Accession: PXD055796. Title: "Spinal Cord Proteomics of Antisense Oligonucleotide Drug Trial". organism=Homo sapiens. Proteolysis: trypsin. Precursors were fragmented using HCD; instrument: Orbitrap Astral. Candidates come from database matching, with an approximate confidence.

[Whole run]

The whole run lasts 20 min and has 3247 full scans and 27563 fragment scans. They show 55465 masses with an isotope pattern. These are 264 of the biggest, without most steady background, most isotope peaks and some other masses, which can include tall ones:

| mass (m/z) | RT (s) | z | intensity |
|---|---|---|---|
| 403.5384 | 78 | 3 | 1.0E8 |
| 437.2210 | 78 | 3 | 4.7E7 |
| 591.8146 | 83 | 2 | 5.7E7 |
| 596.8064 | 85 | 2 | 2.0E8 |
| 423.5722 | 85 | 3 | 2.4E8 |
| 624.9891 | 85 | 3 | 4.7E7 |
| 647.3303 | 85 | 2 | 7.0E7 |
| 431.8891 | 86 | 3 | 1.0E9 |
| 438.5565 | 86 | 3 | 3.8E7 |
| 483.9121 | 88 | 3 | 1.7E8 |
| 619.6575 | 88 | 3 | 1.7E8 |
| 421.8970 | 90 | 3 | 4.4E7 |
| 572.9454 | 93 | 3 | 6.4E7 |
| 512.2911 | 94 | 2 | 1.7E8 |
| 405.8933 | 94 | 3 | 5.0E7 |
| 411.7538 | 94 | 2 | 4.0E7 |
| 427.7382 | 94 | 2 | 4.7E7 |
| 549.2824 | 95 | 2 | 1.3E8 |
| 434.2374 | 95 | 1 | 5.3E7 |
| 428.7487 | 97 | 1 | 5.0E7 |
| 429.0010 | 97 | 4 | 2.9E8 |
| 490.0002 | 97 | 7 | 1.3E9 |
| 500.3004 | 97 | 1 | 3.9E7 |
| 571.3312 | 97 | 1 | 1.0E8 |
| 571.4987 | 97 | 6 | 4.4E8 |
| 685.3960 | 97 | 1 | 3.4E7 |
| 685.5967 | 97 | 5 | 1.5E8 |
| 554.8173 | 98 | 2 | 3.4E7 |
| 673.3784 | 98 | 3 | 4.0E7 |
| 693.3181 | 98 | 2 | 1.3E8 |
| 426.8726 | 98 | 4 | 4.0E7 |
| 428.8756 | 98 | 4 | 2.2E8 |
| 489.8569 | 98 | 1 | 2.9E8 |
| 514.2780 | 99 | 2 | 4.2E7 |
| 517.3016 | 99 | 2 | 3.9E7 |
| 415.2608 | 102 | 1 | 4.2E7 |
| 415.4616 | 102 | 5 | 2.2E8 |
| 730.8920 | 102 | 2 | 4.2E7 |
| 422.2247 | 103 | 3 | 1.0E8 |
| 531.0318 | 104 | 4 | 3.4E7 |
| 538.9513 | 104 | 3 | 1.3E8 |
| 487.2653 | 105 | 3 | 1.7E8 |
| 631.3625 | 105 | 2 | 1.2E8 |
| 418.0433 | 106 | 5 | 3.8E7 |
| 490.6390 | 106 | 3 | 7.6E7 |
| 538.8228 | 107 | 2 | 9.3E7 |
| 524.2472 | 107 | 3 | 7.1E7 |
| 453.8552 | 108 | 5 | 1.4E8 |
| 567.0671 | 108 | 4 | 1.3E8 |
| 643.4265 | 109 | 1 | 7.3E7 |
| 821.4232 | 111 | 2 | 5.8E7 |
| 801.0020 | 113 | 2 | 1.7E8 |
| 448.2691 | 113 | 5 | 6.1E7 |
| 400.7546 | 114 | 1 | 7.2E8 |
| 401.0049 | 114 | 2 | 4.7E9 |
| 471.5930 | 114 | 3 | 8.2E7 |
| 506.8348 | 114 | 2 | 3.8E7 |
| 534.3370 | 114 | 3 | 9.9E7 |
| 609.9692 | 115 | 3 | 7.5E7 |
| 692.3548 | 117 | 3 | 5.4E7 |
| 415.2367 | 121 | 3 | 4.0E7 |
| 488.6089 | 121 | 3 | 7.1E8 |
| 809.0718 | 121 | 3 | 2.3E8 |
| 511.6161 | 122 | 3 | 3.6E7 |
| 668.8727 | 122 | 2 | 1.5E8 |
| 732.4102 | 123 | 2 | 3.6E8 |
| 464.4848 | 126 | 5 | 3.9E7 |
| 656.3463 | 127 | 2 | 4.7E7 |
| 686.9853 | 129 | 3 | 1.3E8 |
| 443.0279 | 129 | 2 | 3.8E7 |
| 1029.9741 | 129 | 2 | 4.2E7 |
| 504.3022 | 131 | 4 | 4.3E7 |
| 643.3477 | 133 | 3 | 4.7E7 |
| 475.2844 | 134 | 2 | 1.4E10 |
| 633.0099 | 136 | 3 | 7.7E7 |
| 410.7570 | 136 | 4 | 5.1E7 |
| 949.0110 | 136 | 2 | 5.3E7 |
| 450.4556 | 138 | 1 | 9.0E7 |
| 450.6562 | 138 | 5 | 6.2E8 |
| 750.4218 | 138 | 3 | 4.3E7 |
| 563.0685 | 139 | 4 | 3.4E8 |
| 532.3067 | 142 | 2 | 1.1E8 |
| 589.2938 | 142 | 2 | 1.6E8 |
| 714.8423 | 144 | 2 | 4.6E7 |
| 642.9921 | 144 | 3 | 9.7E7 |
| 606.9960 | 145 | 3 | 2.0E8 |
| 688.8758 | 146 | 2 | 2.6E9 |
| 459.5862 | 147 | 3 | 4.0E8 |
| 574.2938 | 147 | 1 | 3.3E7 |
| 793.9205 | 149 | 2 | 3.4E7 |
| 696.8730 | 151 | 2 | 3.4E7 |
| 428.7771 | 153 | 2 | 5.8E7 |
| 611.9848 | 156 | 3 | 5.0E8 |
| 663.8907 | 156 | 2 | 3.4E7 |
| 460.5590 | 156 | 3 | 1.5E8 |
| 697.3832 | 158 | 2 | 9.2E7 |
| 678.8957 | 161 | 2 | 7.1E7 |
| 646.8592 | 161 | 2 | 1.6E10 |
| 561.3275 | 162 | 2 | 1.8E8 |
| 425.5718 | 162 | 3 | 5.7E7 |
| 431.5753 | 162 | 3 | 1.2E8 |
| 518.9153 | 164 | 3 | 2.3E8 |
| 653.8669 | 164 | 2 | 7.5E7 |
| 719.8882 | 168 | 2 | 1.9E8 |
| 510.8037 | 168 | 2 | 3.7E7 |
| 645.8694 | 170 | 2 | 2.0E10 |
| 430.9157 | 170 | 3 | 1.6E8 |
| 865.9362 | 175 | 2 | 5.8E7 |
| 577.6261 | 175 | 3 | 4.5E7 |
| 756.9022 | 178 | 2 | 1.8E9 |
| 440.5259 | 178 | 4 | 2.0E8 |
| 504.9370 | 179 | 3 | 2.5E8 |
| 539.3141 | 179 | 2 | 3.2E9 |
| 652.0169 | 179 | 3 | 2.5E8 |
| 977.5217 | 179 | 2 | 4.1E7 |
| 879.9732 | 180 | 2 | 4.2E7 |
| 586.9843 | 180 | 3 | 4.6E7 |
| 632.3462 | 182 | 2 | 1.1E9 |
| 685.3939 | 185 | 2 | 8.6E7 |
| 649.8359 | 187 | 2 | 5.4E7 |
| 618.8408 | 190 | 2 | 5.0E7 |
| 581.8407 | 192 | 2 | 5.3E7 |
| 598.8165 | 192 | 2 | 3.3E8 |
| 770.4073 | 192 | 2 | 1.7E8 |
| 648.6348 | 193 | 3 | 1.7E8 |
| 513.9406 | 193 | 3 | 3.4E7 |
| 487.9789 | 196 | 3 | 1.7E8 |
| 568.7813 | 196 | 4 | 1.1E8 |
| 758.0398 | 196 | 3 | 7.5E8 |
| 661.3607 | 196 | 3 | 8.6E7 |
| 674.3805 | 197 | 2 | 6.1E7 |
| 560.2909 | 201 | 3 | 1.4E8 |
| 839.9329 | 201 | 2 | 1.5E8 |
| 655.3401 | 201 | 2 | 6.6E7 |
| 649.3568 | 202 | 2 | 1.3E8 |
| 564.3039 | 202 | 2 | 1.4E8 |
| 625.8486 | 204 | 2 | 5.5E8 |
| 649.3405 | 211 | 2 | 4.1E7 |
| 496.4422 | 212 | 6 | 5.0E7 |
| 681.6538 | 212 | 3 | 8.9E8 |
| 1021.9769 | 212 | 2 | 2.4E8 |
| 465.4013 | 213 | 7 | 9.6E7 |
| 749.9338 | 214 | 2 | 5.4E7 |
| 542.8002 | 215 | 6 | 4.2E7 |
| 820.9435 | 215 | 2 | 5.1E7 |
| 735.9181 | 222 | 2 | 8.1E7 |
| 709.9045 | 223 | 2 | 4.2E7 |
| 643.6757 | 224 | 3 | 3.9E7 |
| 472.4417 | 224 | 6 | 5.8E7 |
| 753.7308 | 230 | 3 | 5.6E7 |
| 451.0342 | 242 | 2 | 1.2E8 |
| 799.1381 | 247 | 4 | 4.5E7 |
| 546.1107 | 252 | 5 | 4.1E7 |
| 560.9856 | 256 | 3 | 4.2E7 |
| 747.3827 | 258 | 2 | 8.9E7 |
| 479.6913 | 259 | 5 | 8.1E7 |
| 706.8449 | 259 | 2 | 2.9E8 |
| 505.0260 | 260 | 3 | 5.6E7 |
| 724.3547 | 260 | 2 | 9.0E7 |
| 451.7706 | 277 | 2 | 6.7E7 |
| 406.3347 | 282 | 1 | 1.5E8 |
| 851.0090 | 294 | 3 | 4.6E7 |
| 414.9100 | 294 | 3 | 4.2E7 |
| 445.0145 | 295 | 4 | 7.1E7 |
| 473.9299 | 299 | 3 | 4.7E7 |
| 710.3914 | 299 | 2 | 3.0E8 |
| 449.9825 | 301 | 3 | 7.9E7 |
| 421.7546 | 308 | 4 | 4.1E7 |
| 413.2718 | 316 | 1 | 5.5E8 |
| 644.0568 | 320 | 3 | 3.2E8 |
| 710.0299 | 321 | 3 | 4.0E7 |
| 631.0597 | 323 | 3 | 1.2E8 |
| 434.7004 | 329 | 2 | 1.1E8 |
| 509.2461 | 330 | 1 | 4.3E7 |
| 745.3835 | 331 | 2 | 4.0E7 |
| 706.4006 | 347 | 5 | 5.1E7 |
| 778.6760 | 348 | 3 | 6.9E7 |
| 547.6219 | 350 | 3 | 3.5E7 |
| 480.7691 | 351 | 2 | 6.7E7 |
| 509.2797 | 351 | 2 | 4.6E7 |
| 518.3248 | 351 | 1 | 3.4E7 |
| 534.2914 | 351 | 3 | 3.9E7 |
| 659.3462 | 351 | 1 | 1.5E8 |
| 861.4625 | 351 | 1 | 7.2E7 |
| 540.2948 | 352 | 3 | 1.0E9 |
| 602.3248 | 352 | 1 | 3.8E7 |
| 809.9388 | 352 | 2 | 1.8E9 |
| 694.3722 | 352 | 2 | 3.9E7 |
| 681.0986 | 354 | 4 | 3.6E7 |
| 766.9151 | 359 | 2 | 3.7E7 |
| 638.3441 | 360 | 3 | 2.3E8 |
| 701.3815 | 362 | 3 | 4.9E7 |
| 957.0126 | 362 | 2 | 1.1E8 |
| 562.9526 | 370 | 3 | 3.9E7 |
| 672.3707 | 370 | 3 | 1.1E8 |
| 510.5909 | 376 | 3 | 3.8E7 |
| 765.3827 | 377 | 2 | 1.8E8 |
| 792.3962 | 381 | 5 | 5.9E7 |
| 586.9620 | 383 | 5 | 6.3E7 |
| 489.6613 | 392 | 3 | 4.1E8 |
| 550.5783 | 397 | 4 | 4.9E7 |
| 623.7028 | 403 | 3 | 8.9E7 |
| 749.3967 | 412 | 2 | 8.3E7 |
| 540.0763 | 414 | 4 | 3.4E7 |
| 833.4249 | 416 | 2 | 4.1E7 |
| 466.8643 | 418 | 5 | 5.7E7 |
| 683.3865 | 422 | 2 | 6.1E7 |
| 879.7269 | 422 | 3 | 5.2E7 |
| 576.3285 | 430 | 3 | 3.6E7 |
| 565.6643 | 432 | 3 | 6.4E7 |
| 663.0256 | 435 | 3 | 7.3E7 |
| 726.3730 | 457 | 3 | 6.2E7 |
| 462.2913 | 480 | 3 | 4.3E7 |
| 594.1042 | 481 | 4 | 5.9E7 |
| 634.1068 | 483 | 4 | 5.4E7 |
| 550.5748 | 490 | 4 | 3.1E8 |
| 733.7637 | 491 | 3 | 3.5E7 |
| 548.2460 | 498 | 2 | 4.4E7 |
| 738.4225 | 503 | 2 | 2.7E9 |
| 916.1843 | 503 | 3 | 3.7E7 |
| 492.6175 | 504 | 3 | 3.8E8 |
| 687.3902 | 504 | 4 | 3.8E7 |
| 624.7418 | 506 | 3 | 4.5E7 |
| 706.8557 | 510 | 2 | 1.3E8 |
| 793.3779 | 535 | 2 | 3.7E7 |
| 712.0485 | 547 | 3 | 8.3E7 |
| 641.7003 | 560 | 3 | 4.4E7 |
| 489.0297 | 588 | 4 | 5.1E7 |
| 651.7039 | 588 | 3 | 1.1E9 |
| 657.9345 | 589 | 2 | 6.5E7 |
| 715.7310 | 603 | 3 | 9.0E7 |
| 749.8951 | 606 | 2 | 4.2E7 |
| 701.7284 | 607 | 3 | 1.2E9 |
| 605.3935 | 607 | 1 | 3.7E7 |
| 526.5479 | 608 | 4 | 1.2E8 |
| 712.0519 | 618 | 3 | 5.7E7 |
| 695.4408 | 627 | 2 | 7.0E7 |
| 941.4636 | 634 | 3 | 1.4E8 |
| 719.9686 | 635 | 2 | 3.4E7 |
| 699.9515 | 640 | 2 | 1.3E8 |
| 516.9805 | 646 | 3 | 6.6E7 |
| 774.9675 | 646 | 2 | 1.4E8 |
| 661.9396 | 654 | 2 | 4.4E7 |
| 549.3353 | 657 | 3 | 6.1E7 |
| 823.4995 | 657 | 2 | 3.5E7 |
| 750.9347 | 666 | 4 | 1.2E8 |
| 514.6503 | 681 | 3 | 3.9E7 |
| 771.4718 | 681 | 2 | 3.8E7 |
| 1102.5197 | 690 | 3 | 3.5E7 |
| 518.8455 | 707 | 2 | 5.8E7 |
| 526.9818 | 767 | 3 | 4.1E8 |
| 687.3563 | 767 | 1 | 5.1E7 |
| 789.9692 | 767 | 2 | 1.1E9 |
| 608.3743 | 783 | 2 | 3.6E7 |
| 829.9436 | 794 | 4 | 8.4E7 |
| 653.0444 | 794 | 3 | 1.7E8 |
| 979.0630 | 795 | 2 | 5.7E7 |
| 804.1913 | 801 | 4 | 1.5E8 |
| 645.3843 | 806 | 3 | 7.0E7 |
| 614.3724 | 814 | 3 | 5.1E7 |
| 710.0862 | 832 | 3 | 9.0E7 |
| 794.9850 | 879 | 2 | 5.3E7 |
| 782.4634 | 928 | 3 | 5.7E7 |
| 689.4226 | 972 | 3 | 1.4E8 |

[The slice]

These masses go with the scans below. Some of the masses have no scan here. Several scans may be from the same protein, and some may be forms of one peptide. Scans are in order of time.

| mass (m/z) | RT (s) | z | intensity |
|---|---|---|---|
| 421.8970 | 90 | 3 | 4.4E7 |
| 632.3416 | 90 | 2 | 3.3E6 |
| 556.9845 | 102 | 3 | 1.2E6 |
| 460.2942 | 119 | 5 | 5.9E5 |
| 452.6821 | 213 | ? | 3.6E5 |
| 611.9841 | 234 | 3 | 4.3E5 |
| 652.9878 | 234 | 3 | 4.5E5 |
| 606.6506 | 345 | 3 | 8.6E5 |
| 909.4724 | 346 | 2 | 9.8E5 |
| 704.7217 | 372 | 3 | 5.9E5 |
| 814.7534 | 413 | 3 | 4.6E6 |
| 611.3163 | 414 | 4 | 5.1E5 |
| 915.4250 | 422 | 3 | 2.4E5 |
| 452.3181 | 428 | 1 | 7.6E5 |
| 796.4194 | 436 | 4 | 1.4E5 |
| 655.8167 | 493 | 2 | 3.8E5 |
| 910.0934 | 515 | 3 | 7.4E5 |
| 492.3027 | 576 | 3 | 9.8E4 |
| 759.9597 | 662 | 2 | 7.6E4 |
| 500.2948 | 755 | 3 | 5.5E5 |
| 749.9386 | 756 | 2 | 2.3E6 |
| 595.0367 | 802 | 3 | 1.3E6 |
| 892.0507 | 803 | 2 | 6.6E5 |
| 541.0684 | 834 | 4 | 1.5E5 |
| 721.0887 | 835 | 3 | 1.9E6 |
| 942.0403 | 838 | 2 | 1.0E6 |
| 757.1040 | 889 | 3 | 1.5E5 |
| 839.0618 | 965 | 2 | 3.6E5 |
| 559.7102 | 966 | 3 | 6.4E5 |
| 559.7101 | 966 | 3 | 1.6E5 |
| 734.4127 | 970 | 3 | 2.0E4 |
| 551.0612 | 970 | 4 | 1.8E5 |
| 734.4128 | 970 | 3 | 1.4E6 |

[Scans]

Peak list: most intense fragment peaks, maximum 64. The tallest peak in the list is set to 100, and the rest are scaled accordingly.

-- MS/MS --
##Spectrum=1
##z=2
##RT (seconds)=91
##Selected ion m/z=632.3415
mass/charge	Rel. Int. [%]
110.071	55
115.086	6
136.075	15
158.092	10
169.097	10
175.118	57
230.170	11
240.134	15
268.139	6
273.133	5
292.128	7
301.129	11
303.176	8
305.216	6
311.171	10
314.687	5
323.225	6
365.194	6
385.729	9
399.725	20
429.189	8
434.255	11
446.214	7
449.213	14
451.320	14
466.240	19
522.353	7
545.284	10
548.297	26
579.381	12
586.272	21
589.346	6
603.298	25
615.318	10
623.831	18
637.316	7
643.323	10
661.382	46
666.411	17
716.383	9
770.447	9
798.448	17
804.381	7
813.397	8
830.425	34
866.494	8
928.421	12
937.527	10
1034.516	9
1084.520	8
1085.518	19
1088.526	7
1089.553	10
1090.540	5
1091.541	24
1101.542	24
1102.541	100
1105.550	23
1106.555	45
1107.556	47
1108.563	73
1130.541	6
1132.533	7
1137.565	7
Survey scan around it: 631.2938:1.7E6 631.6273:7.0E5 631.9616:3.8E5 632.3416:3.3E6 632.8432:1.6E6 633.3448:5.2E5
Peptide call: (+304.21)-ENIHYQR
Assignment confidence: firm
Other candidates: none in contention
From: Contactin-1 (CNTN1, Q12860)
Interpreted peaks: 110.071 is imm H | 136.075 is imm Y | 158.092 is y1-NH3 | 175.118 is y1 | 303.176 is y2 | 305.216 is tag ion | 365.194 is int(NIH) | 399.725 is b4^2 | 429.189 is int(HYQ) | 434.255 is b1 | 449.213 is y3-NH3 | 466.240 is y3 | 545.284 is b6^2 | 548.297 is b2 | 586.272 is y4-NH3 | 603.298 is y4 | 623.831 is parent-NH3^2 | 661.382 is b3 | 716.383 is y5 | 770.447 is a4 | 798.448 is b4 | 813.397 is y6-NH3 | 830.425 is y6 | 1089.553 is b6

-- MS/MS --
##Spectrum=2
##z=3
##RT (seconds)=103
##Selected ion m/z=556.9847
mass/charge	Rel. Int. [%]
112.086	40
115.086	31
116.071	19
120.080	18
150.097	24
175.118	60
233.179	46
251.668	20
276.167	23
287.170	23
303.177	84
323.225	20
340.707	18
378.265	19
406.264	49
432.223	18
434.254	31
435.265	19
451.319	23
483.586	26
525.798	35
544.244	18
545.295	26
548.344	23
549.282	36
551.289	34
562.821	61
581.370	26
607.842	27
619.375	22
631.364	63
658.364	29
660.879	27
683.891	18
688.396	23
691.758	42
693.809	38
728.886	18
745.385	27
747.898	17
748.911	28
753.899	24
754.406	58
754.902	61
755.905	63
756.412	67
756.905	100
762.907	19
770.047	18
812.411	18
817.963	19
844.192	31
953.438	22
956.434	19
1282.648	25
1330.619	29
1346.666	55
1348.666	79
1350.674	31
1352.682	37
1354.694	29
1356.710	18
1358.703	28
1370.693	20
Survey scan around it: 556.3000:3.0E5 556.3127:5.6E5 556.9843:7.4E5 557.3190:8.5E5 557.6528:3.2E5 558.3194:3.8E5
Peptide call: (+304.21)-EK(+304.21)EELEQR
Assignment confidence: fair
Other candidates: none in contention
From: Eukaryotic translation initiation factor 3 subunit A (EIF3A, Q14152), if the peptide is right
Interpreted peaks: 112.086 is imm R-NH3 | 175.118 is y1 | 303.177 is y2 | 406.264 is a1 | 432.223 is y3 | 434.254 is b1 | 545.295 is y4 | 562.821 is b4^2 | 619.375 is b5^2 | 683.891 is b6^2

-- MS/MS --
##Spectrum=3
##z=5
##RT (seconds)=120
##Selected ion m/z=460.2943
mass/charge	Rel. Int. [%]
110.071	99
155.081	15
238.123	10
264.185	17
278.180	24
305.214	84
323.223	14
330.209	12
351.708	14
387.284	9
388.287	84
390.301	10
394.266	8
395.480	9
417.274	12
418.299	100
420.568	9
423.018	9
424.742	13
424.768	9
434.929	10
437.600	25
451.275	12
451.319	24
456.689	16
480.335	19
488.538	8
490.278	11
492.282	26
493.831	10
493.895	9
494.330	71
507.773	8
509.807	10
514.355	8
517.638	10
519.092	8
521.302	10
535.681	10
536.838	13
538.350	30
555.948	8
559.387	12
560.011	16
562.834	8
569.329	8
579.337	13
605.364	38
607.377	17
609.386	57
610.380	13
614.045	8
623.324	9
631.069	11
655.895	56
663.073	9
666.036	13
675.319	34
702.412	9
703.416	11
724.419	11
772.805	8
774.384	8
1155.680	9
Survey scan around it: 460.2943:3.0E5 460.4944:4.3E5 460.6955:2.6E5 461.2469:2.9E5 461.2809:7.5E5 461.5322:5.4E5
Peptide call: (+304.21)-LHK(+304.21)PGK(+304.21)DASK(+304.21)
Assignment confidence: firm
Other candidates: none in contention
From: Myelin protein P0 (MPZ, P25189)
Interpreted peaks: 110.071 is imm H | 155.081 is int(PG) | 278.180 is b2^2 | 305.214 is tag ion | 390.301 is a1 | 418.299 is b1 | 437.600 is y7^3 | 451.319 is y1 | 456.689 is parent-H2O^5 | 494.330 is b3^2 | 538.350 is y2 | 607.377 is y6^2 | 609.386 is y3 | 655.895 is y7^2 | 702.412 is int(PGK(+304.21)D) | 724.419 is y4

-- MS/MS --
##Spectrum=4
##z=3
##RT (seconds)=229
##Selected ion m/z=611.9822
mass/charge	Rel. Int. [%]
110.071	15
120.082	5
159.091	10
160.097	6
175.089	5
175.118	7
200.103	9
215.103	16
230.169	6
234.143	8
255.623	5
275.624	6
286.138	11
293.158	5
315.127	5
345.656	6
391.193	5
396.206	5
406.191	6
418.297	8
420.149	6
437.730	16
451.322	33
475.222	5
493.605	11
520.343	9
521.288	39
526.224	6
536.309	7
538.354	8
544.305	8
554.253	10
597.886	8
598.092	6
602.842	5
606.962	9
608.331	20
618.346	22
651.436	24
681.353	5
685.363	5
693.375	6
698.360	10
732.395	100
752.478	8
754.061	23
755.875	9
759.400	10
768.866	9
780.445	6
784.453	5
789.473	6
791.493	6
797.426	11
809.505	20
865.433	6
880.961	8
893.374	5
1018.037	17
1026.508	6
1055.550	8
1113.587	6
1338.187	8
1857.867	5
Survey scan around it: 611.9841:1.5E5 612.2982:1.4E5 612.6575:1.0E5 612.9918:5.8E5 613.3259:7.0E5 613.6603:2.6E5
Peptide call: (+304.21)-TDPPIIEGNM(+15.99)EAAR
Assignment confidence: good
Other candidates: none in contention
From: Contactin-1 (CNTN1, Q12860)
Interpreted peaks: 175.118 is y1 | 521.288 is b2 | 618.346 is b3 | 893.374 is y8 | 1055.550 is y10-CH4SO

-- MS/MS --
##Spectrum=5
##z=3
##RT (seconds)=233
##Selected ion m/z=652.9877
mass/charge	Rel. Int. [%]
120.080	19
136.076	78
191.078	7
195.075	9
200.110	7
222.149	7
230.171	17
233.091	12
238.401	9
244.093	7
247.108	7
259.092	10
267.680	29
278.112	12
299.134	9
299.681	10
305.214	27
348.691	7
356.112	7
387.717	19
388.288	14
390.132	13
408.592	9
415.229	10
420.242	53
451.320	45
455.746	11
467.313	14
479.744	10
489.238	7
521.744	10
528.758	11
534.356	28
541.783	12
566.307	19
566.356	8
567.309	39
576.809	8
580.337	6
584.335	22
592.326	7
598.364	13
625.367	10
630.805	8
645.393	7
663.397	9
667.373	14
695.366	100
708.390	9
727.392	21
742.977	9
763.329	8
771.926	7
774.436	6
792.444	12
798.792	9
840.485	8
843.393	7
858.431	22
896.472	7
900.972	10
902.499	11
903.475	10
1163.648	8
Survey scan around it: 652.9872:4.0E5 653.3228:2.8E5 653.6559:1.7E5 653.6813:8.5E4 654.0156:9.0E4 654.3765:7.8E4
Peptide call: (+304.21)-DFQYNEEEM(+15.99)K(+304.21)
Assignment confidence: firm
Other candidates: none in contention
From: V-type proton ATPase subunit C 1 (ATP6V1C1, P21283)
Interpreted peaks: 120.080 is imm F | 136.076 is imm Y | 244.093 is int(NE) | 259.092 is int(EE) | 267.680 is y2-CH4SO^2 | 278.112 is int(YN) | 299.681 is y2^2 | 305.214 is tag ion | 420.242 is b1 | 451.320 is y1 | 534.356 is y2-CH4SO | 567.309 is b2 | 663.397 is y3-CH4SO | 667.373 is a3 | 695.366 is b3 | 727.392 is y3 | 792.444 is y4-CH4SO | 858.431 is b4

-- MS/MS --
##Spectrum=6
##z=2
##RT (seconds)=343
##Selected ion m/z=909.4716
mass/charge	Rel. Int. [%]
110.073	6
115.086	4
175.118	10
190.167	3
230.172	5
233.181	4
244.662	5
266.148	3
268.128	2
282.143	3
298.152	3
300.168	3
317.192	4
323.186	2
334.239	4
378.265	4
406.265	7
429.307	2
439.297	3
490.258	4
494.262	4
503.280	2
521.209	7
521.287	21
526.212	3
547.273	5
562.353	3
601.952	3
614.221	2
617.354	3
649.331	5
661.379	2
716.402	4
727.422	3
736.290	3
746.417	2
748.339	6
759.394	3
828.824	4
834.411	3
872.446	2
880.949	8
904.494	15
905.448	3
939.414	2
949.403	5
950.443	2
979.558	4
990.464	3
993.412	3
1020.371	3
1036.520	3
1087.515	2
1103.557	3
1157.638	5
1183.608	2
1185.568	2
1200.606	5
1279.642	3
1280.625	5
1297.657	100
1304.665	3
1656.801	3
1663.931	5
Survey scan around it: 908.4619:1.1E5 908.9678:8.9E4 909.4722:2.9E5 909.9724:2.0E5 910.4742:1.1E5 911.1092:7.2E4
Peptide call: (+304.21)-TDPPIIEGNMEAAR
Assignment confidence: firm
Other candidates: none in contention
From: Contactin-1 (CNTN1, Q12860)
Interpreted peaks: 175.118 is y1 | 300.168 is y3-NH3 | 317.192 is y3 | 378.265 is a1 | 406.265 is b1 | 503.280 is b2-H2O | 521.287 is b2 | 649.331 is y12^2 | 748.339 is y7 | 990.464 is y9 | 1103.557 is y10 | 1200.606 is y11 | 1279.642 is y12-H2O | 1280.625 is y12-NH3 | 1297.657 is y12

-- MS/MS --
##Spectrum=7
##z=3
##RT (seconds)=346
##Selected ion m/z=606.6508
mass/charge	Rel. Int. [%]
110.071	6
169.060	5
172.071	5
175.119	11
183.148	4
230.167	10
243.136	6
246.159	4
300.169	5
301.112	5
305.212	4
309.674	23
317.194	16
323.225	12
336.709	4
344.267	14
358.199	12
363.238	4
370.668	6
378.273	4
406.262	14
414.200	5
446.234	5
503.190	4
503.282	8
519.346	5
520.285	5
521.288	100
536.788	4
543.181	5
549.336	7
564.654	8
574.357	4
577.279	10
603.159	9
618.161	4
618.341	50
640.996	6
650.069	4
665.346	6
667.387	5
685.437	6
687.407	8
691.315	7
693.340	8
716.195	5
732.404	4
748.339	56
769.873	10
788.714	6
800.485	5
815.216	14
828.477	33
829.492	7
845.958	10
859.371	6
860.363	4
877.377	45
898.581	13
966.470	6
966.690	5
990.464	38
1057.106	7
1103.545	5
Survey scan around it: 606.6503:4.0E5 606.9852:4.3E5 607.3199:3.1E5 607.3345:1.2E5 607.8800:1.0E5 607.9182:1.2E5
Same neutral mass as scan 6, in a different charge state and at about the same time. The peaks in common include that scan's b1, b2, y1, y3, y7, y9 and y10.
Peptide call: (+304.21)-TDPPIIEGNMEAAR
Assignment confidence: firm
Other candidates: none in contention
From: Contactin-1 (CNTN1, Q12860)
Interpreted peaks: 172.071 is int(GN) | 175.119 is y1 | 243.136 is int(IE) | 246.159 is y2 | 300.169 is y3-NH3 | 301.112 is int(EGN) | 305.212 is tag ion | 317.194 is y3 | 378.273 is a1 | 406.262 is b1 | 414.200 is int(IEGN) | 446.234 is y4 | 503.282 is b2-H2O | 521.288 is b2 | 577.279 is y5 | 618.341 is b3 | 691.315 is y6 | 748.339 is y7 | 800.485 is a5 | 828.477 is b5 | 859.371 is y8-H2O | 860.363 is y8-NH3 | 877.377 is y8 | 990.464 is y9 | 1103.545 is y10

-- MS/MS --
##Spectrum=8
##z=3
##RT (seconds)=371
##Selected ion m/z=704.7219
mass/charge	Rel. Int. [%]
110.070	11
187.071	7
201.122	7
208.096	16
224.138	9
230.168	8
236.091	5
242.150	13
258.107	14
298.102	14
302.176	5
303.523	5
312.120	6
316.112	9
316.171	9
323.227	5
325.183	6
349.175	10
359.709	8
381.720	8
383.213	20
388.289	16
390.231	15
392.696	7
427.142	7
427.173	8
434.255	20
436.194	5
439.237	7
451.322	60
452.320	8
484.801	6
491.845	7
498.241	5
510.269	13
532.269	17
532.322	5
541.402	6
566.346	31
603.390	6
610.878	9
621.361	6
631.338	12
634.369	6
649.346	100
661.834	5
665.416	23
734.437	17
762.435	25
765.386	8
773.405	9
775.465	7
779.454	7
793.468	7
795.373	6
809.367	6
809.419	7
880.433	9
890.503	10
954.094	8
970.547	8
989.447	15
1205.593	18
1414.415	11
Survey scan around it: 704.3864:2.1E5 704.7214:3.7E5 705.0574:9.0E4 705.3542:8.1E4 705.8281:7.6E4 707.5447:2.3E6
Peptide call: (+304.21)-ESQLQEADLQVDK(+304.21) as its M+1 isotope
Assignment confidence: firm
Other candidates: none in contention
From: Oligophrenin-1 (OPHN1, O60890)
Interpreted peaks: 187.071 is int(AD) | 242.150 is int(QL) | 258.107 is int(QE) | 298.102 is int(EAD-H2O) | 316.112 is int(EAD) | 434.255 is b1 | 451.322 is y1 | 566.346 is y2 | 621.361 is a3 | 631.338 is b3-H2O | 649.346 is b3 | 665.416 is y3 | 734.437 is a4 | 762.435 is b4 | 775.465 is y4-H2O | 793.468 is y4 | 890.503 is b5 | 1205.593 is b8

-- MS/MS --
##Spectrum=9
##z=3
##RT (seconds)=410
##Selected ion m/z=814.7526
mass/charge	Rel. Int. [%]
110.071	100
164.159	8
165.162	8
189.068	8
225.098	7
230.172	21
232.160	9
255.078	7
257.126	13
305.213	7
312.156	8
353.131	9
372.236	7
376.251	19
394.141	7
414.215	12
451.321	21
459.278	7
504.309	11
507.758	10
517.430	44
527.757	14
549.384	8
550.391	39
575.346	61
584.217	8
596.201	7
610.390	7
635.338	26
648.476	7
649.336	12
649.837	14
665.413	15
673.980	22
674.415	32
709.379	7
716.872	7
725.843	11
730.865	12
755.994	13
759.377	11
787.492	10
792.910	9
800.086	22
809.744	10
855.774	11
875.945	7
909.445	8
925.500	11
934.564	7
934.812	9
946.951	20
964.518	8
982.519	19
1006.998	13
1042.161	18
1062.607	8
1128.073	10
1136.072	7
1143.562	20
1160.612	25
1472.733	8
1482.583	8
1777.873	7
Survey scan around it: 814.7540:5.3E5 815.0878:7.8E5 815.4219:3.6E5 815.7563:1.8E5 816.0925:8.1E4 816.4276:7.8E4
Peptide call: (+304.21)-AQAVLEEDHYGMEDVK(+304.21)
Assignment confidence: firm
Other candidates: none in contention
From: Lon protease homolog, mitochondrial (LONP1, P36776)
Interpreted peaks: 110.071 is imm H | 189.068 is int(GM) | 305.213 is tag ion | 376.251 is b1 | 451.321 is y1 | 504.309 is b2 | 550.391 is y2 | 575.346 is b3 | 649.336 is b9^2 | 649.837 is b9^2 isotope | 665.413 is y3 | 674.415 is b4 | 730.865 is b10^2 | 759.377 is b11^2 | 787.492 is b5 | 925.500 is y5 | 946.951 is b14^2 | 964.518 is y6-H2O | 982.519 is y6 | 1160.612 is b8

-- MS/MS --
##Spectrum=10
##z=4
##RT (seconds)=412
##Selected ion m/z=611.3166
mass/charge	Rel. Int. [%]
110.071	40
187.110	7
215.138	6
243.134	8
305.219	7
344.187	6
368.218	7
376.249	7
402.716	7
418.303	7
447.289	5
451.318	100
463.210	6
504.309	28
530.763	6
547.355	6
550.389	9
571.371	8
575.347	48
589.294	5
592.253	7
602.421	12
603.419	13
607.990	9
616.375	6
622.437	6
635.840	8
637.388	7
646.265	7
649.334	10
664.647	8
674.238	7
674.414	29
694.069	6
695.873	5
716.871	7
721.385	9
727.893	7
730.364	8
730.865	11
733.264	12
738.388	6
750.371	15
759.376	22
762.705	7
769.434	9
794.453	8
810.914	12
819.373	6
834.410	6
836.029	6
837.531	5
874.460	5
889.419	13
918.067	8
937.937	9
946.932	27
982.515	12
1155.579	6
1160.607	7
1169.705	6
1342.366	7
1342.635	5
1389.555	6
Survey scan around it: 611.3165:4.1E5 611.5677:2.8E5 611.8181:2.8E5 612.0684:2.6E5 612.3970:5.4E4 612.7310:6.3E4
The same neutral mass as scan 9, at another charge and at about the same time. Recurring here: scan 9's b8, b9^2, b10^2, b11^2, b14^2, y1, y2 and y6.
Peptide call: (+304.21)-AQAVLEEDHYGMEDVK(+304.21)
Assignment confidence: firm
Other candidates: none in contention
From: Lon protease homolog, mitochondrial (LONP1, P36776)
Interpreted peaks: 110.071 is imm H | 215.138 is int(LE-CO) | 243.134 is int(LE) | 376.249 is b1 | 451.318 is y1 | 504.309 is b2 | 547.355 is a3 | 550.389 is y2 | 575.347 is b3 | 649.334 is b9^2 | 674.414 is b4 | 730.865 is b10^2 | 750.371 is b11-H2O^2 | 759.376 is b11^2 | 794.453 is y4 | 819.373 is y11-H2O^2 | 889.419 is b13^2 | 937.937 is b14-H2O^2 | 946.932 is b14^2 | 982.515 is y6 | 1160.607 is b8

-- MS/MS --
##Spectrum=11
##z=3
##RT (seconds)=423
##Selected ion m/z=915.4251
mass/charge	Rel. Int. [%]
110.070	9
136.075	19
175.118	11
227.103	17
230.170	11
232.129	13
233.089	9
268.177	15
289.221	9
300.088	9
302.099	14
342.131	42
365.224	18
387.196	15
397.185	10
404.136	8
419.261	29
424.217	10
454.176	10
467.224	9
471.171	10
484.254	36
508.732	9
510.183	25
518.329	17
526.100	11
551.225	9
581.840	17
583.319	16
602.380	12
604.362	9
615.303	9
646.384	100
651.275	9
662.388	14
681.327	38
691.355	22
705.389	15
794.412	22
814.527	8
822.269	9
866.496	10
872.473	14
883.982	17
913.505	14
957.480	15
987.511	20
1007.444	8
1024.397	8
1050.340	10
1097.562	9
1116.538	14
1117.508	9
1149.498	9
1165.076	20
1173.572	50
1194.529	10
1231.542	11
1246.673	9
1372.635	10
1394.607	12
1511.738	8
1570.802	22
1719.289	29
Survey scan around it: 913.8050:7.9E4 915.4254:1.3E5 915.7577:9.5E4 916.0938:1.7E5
Peptide call: (+304.21)-NVQPEDEGIYNC(+57.02)YIM(+15.99)NPPDR
Assignment confidence: firm
Other candidates: none in contention
From: Sodium channel regulatory subunit beta-2 (SCN2B, O60939)
Interpreted peaks: 136.075 is imm Y | 175.118 is y1 | 302.099 is int(DEG) | 342.131 is int(PED) | 387.196 is y3 | 419.261 is b1 | 467.224 is y4-NH3 | 471.171 is int(PEDE) | 484.254 is y4 | 518.329 is b2 | 551.225 is int(IYNC(+57.02)) | 646.384 is b3 | 681.327 is y6-CH4SO | 794.412 is y7-CH4SO | 872.473 is b5 | 957.480 is y8-CH4SO | 987.511 is b6 | 1116.538 is b7 | 1117.508 is y9-CH4SO | 1173.572 is b8 | 1372.635 is parent^2 | 1394.607 is y11-CH4SO

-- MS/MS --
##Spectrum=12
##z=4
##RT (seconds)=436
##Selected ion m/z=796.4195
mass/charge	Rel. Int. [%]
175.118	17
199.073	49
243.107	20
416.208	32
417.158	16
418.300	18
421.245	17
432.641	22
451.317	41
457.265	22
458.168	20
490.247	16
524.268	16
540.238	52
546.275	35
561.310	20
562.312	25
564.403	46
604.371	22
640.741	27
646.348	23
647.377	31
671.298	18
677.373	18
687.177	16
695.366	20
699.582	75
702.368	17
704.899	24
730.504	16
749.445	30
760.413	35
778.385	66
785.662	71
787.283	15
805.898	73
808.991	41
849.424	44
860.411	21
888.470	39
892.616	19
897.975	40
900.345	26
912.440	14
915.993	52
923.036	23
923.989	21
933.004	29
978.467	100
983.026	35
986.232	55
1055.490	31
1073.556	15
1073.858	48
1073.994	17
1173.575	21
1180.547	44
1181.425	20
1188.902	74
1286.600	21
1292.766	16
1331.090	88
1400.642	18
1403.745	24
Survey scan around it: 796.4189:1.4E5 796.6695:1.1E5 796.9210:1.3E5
Peptide call: (+304.21)-EQSEAELQVAQQEN(+0.98)HHLNLDLK(+304.21)
Assignment confidence: tentative
Other candidates: (+304.21)-EQSEAELQVAQQENHHLN(+0.98)LDLK(+304.21) (speculative)
From: Calcium-binding and coiled-coil domain-containing protein 1 (CALCOCO1, Q9P1Z2), if the peptide is right
Interpreted peaks under the best match: 417.158 is int(SEAE) | 451.317 is y1 | 562.312 is b2 | 564.403 is y2 | 647.377 is y8^2 | 704.899 is y9^2 | 760.413 is y10-H2O^2 | 778.385 is b4 | 849.424 is b5 | 888.470 is y12-H2O^2 | 923.989 is y13-H2O^2 | 933.004 is y13^2 | 978.467 is b6 | 1073.556 is b7-H2O | 1073.994 is b16-NH3^2

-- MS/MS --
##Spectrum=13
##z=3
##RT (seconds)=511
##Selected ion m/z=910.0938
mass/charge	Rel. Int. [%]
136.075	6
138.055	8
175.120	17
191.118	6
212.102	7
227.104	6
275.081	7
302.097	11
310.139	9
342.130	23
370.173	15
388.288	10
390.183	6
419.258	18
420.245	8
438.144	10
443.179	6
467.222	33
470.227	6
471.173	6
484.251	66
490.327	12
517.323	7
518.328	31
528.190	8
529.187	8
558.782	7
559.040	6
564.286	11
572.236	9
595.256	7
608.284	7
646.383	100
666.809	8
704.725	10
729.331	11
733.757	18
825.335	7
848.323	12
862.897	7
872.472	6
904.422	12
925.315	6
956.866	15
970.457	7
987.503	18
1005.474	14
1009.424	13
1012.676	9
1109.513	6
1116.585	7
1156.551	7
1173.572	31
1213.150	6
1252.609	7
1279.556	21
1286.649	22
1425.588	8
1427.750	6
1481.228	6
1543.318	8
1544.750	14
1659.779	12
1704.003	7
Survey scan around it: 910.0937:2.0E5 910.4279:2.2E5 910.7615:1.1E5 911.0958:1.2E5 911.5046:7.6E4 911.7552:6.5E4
Relative to scan 11, the neutral mass is about 15.99 Da lighter. Shared peaks include scan 11's b1, b2, b3, b5, b6, b8, y1 and y4.
Peptide call: (+304.21)-NVQPEDEGIYNC(+57.02)YIMNPPDR
Assignment confidence: firm
Other candidates: none in contention
From: Sodium channel regulatory subunit beta-2 (SCN2B, O60939)
Interpreted peaks: 136.075 is imm Y | 175.120 is y1 | 212.102 is int(NP) | 227.104 is int(PE) | 275.081 is int(NC(+57.02)) | 302.097 is int(DEG) | 310.139 is int(PPD) | 342.130 is int(PED) | 370.173 is y3-NH3 | 419.258 is b1 | 438.144 is int(YNC(+57.02)) | 467.222 is y4-NH3 | 471.173 is int(PEDE) | 484.251 is y4 | 490.327 is a2 | 518.328 is b2 | 528.190 is int(PEDEG) | 646.383 is b3 | 729.331 is y6 | 872.472 is b5 | 904.422 is parent-NH3^3 | 987.503 is b6 | 1005.474 is y8 | 1156.551 is b8-NH3 | 1173.572 is b8 | 1279.556 is y10 | 1286.649 is b9 | 1425.588 is y11-NH3

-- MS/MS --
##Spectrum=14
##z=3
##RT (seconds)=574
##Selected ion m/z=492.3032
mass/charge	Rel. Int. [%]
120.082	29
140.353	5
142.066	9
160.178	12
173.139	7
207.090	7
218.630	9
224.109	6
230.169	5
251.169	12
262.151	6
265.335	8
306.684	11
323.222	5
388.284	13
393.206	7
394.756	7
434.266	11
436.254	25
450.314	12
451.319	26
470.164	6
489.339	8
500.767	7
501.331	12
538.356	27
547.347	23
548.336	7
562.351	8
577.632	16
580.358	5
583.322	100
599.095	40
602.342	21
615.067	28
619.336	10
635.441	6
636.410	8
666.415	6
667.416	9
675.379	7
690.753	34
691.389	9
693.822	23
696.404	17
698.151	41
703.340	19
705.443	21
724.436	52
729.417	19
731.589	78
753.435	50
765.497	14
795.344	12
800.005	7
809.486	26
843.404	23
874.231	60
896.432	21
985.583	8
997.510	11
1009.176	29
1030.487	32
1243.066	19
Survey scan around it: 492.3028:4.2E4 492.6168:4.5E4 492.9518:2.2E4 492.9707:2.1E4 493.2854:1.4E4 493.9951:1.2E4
Peptide call: (+304.21)-MFLIQSK(+304.21)
Assignment confidence: fair
Other candidates: (+304.21)-MFILQSK(+304.21) (speculative)
From: Inactive dipeptidyl peptidase 10 (DPP10, Q8N608) (or a close relative)
Interpreted peaks under the best match: 120.082 is imm F | 436.254 is b1 | 451.319 is y1 | 538.356 is y2 | 583.322 is b2 | 666.415 is y3 | 696.404 is b3 | 809.486 is b4

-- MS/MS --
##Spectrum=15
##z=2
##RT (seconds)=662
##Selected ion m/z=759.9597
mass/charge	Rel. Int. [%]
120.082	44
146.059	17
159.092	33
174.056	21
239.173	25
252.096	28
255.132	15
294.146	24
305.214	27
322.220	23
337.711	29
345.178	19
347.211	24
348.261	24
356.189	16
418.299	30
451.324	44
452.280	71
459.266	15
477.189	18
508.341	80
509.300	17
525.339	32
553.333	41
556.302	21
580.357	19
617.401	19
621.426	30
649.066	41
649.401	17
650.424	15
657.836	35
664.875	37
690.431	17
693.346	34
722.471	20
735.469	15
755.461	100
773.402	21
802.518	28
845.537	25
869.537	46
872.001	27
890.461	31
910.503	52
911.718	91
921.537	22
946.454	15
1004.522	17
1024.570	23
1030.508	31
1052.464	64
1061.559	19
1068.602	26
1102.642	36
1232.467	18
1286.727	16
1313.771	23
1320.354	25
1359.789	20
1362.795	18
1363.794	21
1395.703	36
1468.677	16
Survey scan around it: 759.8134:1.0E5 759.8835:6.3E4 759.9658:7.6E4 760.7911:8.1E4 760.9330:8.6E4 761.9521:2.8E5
Peptide call: (+304.21)-FTPFTLGK(+304.21)
Assignment confidence: firm
Other candidates: none in contention
From: Ephrin-A1 (EFNA1, P20827)
Interpreted peaks: 120.082 is imm F | 305.214 is tag ion | 451.324 is y1 | 452.280 is b1 | 508.341 is y2 | 525.339 is a2 | 553.333 is b2 | 621.426 is y3 | 722.471 is y4 | 869.537 is y5 | 1068.602 is b7

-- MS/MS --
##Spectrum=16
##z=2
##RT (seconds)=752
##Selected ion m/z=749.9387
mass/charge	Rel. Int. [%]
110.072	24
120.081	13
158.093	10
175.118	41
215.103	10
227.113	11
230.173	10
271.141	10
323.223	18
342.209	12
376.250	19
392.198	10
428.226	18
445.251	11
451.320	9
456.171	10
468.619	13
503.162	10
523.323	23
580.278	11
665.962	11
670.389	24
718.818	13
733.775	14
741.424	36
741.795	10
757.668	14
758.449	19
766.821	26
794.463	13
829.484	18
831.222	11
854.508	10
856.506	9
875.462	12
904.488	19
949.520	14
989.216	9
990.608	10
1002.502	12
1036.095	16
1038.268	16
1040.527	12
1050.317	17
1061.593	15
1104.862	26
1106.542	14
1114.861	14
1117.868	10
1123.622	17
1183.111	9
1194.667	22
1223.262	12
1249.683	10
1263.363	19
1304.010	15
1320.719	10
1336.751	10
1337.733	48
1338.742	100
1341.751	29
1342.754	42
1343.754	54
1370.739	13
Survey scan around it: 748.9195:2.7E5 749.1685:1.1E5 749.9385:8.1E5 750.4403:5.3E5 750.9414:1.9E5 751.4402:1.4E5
Peptide call: (+304.21)-AFFALVTNGVR
Assignment confidence: firm
Other candidates: none in contention
From: 5'-AMP-activated protein kinase subunit gamma-1 (PRKAG1, P54619)
Interpreted peaks: 120.081 is imm F | 158.093 is y1-NH3 | 175.118 is y1 | 271.141 is int(NGV) | 376.250 is b1 | 428.226 is y4-NH3 | 445.251 is y4 | 523.323 is b2 | 670.389 is b3 | 741.424 is b4 | 758.449 is y7 | 829.484 is y8 | 854.508 is b5 | 1123.622 is y10

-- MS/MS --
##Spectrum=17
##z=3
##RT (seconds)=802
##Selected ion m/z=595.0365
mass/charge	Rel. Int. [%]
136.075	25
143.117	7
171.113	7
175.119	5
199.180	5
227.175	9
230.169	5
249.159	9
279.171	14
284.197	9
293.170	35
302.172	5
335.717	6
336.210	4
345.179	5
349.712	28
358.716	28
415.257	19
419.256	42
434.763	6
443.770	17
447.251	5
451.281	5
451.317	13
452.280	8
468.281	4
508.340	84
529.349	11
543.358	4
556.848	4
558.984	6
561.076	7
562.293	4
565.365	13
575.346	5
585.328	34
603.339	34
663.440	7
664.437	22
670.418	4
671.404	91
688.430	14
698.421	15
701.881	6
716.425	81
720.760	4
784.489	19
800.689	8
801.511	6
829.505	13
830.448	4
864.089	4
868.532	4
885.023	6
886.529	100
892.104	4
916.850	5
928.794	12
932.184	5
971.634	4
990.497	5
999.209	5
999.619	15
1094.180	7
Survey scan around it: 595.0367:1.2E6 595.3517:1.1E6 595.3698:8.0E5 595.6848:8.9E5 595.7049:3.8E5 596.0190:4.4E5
Peptide call: (+304.21)-NPSLLGILYGK(+304.21)
Assignment confidence: firm
Other candidates: none in contention
From: 1-acyl-sn-glycerol-3-phosphate acyltransferase gamma (AGPAT3, Q9NRZ7)
Interpreted peaks: 136.075 is imm Y | 143.117 is int(LG-CO) | 171.113 is int(LG) | 199.180 is int(LL-CO) | 227.175 is int(LL) | 284.197 is int(LLG) | 336.210 is y3^2 | 419.256 is b1 | 451.317 is y1 | 468.281 is int(PSLLG) | 508.340 is y2 | 575.346 is a3 | 585.328 is b3-H2O | 603.339 is b3 | 671.404 is y3 | 688.430 is a4 | 698.421 is b4-H2O | 716.425 is b4 | 784.489 is y4 | 801.511 is a5 | 829.505 is b5 | 886.529 is b6 | 999.619 is b7

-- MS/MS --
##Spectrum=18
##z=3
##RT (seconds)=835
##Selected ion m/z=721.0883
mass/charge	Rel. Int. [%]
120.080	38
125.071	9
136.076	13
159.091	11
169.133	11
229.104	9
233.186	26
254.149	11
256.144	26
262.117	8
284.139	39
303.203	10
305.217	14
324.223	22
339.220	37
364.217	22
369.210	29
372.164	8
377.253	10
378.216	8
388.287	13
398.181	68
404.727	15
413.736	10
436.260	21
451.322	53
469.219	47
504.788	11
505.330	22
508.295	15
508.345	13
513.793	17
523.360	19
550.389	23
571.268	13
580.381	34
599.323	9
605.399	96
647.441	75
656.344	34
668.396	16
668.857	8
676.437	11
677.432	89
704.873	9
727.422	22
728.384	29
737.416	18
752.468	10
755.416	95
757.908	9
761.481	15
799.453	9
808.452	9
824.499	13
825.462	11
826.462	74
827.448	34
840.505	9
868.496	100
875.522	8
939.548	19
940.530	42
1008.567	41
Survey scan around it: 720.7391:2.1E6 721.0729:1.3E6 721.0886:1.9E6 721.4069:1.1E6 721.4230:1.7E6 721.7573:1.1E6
Peptide call: (+304.21)-SLYSAISLFNNPVK(+304.21)
Assignment confidence: firm
Other candidates: none in contention
From: Asporin (ASPN, Q9BXN1)
Interpreted peaks: 120.080 is imm F | 136.076 is imm Y | 305.217 is tag ion | 324.223 is y3^2 | 451.322 is y1 | 505.330 is b2 | 550.389 is y2 | 647.441 is y3 | 668.396 is b3 | 737.416 is b4-H2O | 755.416 is b4 | 761.481 is y4 | 808.452 is b5-H2O | 826.462 is b5 | 875.522 is y5 | 939.548 is b6 | 1008.567 is b7-H2O

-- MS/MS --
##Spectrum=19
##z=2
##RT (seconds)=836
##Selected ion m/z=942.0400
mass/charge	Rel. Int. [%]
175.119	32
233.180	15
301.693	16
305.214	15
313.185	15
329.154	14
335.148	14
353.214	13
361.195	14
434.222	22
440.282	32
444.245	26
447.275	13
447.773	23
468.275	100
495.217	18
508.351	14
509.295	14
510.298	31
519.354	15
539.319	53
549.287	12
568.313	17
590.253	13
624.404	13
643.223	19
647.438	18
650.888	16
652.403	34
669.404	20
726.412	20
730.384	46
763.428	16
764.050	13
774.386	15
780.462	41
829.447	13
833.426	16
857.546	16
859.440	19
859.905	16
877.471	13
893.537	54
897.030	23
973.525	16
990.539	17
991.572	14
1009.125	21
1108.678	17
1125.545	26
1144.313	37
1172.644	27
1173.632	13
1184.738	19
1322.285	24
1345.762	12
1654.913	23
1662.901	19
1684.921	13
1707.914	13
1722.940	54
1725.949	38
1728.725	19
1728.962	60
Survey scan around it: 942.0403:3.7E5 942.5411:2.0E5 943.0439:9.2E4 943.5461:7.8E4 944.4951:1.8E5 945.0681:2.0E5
Peptide call: (+304.21)-YAIQLITAASLVC(+57.02)R
Assignment confidence: firm
Other candidates: none in contention
From: RuvB-like 2 (RUVBL2, Q9Y230)
Interpreted peaks: 175.119 is y1 | 305.214 is tag ion | 335.148 is y2 | 434.222 is y3 | 440.282 is a1 | 468.275 is b1 | 539.319 is b2 | 624.404 is a3 | 652.403 is b3 | 763.428 is b4-NH3 | 780.462 is b4 | 859.440 is y8-H2O | 877.471 is y8 | 893.537 is b5 | 973.525 is y9-NH3 | 990.539 is y9

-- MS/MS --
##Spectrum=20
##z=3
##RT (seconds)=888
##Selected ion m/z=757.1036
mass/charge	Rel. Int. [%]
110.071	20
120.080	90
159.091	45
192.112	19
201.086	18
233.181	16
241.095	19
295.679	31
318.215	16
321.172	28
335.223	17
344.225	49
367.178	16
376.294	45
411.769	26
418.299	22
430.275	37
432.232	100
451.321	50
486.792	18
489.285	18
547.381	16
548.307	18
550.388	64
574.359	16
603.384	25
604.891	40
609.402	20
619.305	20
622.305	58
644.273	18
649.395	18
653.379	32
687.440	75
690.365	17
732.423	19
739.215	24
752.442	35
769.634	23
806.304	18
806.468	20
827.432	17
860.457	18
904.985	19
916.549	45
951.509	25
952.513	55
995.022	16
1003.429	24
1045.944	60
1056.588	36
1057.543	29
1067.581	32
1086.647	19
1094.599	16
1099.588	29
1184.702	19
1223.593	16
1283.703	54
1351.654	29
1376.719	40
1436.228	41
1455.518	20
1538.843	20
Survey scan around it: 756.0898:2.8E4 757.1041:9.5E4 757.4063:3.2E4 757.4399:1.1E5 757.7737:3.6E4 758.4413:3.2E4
Peptide call: (+304.21)-VNFSEAFIAWIHVK(+304.21)
Assignment confidence: good
Other candidates: none in contention
From: V-type proton ATPase subunit C 1 (ATP6V1C1, P21283)
Interpreted peaks: 110.071 is imm H | 120.080 is imm F | 159.091 is imm W | 344.225 is y3^2 | 376.294 is a1 | 451.321 is y1 | 550.388 is y2 | 687.440 is y3 | 860.457 is b12^2 | 952.513 is b6 | 1099.588 is b7 | 1283.703 is b9

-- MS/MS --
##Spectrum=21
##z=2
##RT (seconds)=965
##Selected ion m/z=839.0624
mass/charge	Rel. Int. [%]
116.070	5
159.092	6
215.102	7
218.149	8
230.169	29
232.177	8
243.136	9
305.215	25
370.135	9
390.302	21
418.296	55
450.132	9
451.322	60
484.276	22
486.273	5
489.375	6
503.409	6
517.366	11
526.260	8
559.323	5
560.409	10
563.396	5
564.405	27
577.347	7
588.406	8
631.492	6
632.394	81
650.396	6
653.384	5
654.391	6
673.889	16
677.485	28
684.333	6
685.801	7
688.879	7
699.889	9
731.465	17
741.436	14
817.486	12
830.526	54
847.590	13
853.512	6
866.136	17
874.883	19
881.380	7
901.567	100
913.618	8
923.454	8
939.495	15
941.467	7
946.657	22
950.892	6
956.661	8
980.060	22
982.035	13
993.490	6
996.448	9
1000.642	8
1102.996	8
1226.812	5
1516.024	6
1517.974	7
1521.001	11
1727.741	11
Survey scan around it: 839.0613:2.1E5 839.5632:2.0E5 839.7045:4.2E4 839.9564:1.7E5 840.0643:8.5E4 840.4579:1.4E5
Peptide call: (+304.21)-LVDVVAVILK(+304.21)
Assignment confidence: firm
Other candidates: none in contention
From: Tubulin-specific chaperone D (TBCD, Q9BTW9)
Interpreted peaks: 215.102 is int(VD) | 305.215 is tag ion | 390.302 is a1 | 418.296 is b1 | 451.322 is y1 | 489.375 is a2 | 517.366 is b2 | 564.405 is y2 | 632.394 is b3 | 677.485 is y3 | 731.465 is b4 | 830.526 is b5 | 847.590 is y5 | 901.567 is b6 | 946.657 is y6 | 1000.642 is b7 | 1226.812 is b9

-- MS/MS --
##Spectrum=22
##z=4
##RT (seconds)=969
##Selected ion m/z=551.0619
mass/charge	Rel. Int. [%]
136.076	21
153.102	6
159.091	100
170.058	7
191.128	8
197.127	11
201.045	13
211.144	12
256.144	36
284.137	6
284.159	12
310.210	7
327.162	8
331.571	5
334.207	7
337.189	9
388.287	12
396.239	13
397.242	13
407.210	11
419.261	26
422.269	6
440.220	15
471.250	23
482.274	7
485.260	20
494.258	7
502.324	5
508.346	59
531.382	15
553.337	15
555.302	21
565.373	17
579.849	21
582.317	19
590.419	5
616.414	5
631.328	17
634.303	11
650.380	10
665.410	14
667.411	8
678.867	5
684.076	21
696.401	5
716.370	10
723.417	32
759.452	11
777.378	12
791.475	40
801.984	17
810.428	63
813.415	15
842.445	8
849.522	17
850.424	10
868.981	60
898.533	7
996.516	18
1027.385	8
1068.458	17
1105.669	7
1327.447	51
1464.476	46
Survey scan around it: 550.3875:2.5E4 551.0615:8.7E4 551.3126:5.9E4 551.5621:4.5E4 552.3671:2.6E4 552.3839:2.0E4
Peptide call: (+304.21)-NYLDWLTSIPWGK(+304.21)
Assignment confidence: firm
Other candidates: none in contention
From: Lon protease homolog, mitochondrial (LONP1, P36776)
Interpreted peaks: 136.076 is imm Y | 159.091 is imm W | 396.239 is y4^2 | 419.261 is b1 | 508.346 is y2 | 582.317 is b2 | 667.411 is a3 | 696.401 is y9^2 | 791.475 is y4 | 810.428 is b4 | 996.516 is b5

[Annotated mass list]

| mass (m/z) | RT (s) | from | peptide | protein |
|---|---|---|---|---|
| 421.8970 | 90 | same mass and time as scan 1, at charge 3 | (+304.21)-ENIHYQR | CNTN1 |
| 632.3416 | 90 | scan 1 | (+304.21)-ENIHYQR | CNTN1 |
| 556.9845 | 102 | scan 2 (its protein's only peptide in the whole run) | (+304.21)-EK(+304.21)EELEQR (uncertain) | EIF3A, if the peptide is right (rests on one peptide) |
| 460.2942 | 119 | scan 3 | (+304.21)-LHK(+304.21)PGK(+304.21)DASK(+304.21) | MPZ |
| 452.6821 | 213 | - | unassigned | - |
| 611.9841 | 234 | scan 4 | (+304.21)-TDPPIIEGNM(+15.99)EAAR | CNTN1 |
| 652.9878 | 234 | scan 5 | (+304.21)-DFQYNEEEM(+15.99)K(+304.21) | ATP6V1C1 |
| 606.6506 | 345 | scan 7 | (+304.21)-TDPPIIEGNMEAAR | CNTN1 |
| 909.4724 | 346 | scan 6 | (+304.21)-TDPPIIEGNMEAAR | CNTN1 |
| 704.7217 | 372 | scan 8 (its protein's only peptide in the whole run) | (+304.21)-ESQLQEADLQVDK(+304.21) as its M+1 isotope | OPHN1 (rests on one peptide) |
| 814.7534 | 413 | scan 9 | (+304.21)-AQAVLEEDHYGMEDVK(+304.21) | LONP1 |
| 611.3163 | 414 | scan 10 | (+304.21)-AQAVLEEDHYGMEDVK(+304.21) | LONP1 |
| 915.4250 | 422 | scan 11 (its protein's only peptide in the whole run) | (+304.21)-NVQPEDEGIYNC(+57.02)YIM(+15.99)NPPDR | SCN2B (rests on one peptide) |
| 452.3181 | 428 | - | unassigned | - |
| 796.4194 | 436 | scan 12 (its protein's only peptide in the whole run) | (+304.21)-EQSEAELQVAQQEN(+0.98)HHLNLDLK(+304.21) (uncertain) | CALCOCO1, if the peptide is right (rests on one peptide) |
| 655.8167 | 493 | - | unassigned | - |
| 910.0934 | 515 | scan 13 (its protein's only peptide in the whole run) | (+304.21)-NVQPEDEGIYNC(+57.02)YIMNPPDR | SCN2B (rests on one peptide) |
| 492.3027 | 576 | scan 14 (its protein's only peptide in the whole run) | (+304.21)-MFLIQSK(+304.21) (I or L uncertain) | DPP10 (or a close relative) (rests on one peptide) |
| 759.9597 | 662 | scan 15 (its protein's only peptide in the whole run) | (+304.21)-FTPFTLGK(+304.21) | EFNA1 (rests on one peptide) |
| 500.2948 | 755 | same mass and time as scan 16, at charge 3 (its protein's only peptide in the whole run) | (+304.21)-AFFALVTNGVR | PRKAG1 (rests on one peptide) |
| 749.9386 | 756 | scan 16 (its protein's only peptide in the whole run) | (+304.21)-AFFALVTNGVR | PRKAG1 (rests on one peptide) |
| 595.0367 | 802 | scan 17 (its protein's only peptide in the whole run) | (+304.21)-NPSLLGILYGK(+304.21) | AGPAT3 (rests on one peptide) |
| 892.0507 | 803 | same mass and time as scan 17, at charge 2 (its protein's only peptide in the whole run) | (+304.21)-NPSLLGILYGK(+304.21) | AGPAT3 (rests on one peptide) |
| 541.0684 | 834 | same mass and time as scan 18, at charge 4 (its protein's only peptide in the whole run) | (+304.21)-SLYSAISLFNNPVK(+304.21) | ASPN (rests on one peptide) |
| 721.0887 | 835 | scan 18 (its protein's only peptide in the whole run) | (+304.21)-SLYSAISLFNNPVK(+304.21) | ASPN (rests on one peptide) |
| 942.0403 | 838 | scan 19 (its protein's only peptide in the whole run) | (+304.21)-YAIQLITAASLVC(+57.02)R | RUVBL2 (rests on one peptide) |
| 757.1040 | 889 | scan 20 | (+304.21)-VNFSEAFIAWIHVK(+304.21) | ATP6V1C1 |
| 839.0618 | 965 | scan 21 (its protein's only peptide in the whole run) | (+304.21)-LVDVVAVILK(+304.21) | TBCD (rests on one peptide) |
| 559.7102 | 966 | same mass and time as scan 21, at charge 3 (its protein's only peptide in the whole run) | (+304.21)-LVDVVAVILK(+304.21) | TBCD (rests on one peptide) |
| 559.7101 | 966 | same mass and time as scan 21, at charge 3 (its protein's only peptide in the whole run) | (+304.21)-LVDVVAVILK(+304.21) | TBCD (rests on one peptide) |
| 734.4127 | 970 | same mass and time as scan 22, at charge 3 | (+304.21)-NYLDWLTSIPWGK(+304.21) | LONP1 |
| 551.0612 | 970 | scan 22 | (+304.21)-NYLDWLTSIPWGK(+304.21) | LONP1 |
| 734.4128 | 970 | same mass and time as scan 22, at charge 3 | (+304.21)-NYLDWLTSIPWGK(+304.21) | LONP1 |

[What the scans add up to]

- Scans 1, 4, 6 and 7: 2 peptides of Contactin-1 (CNTN1, Q12860). These scans cover residues 552-558 and 654-667 of its 1018 residues.
- Scans 5 and 20: 2 peptides of V-type proton ATPase subunit C 1 (ATP6V1C1, P21283). These scans cover residues 250-259 and 285-298 of its 382 residues.
- Scans 9, 10 and 22: 2 peptides of Lon protease homolog, mitochondrial (LONP1, P36776). These scans cover residues 460-472 and 483-498 of its 959 residues.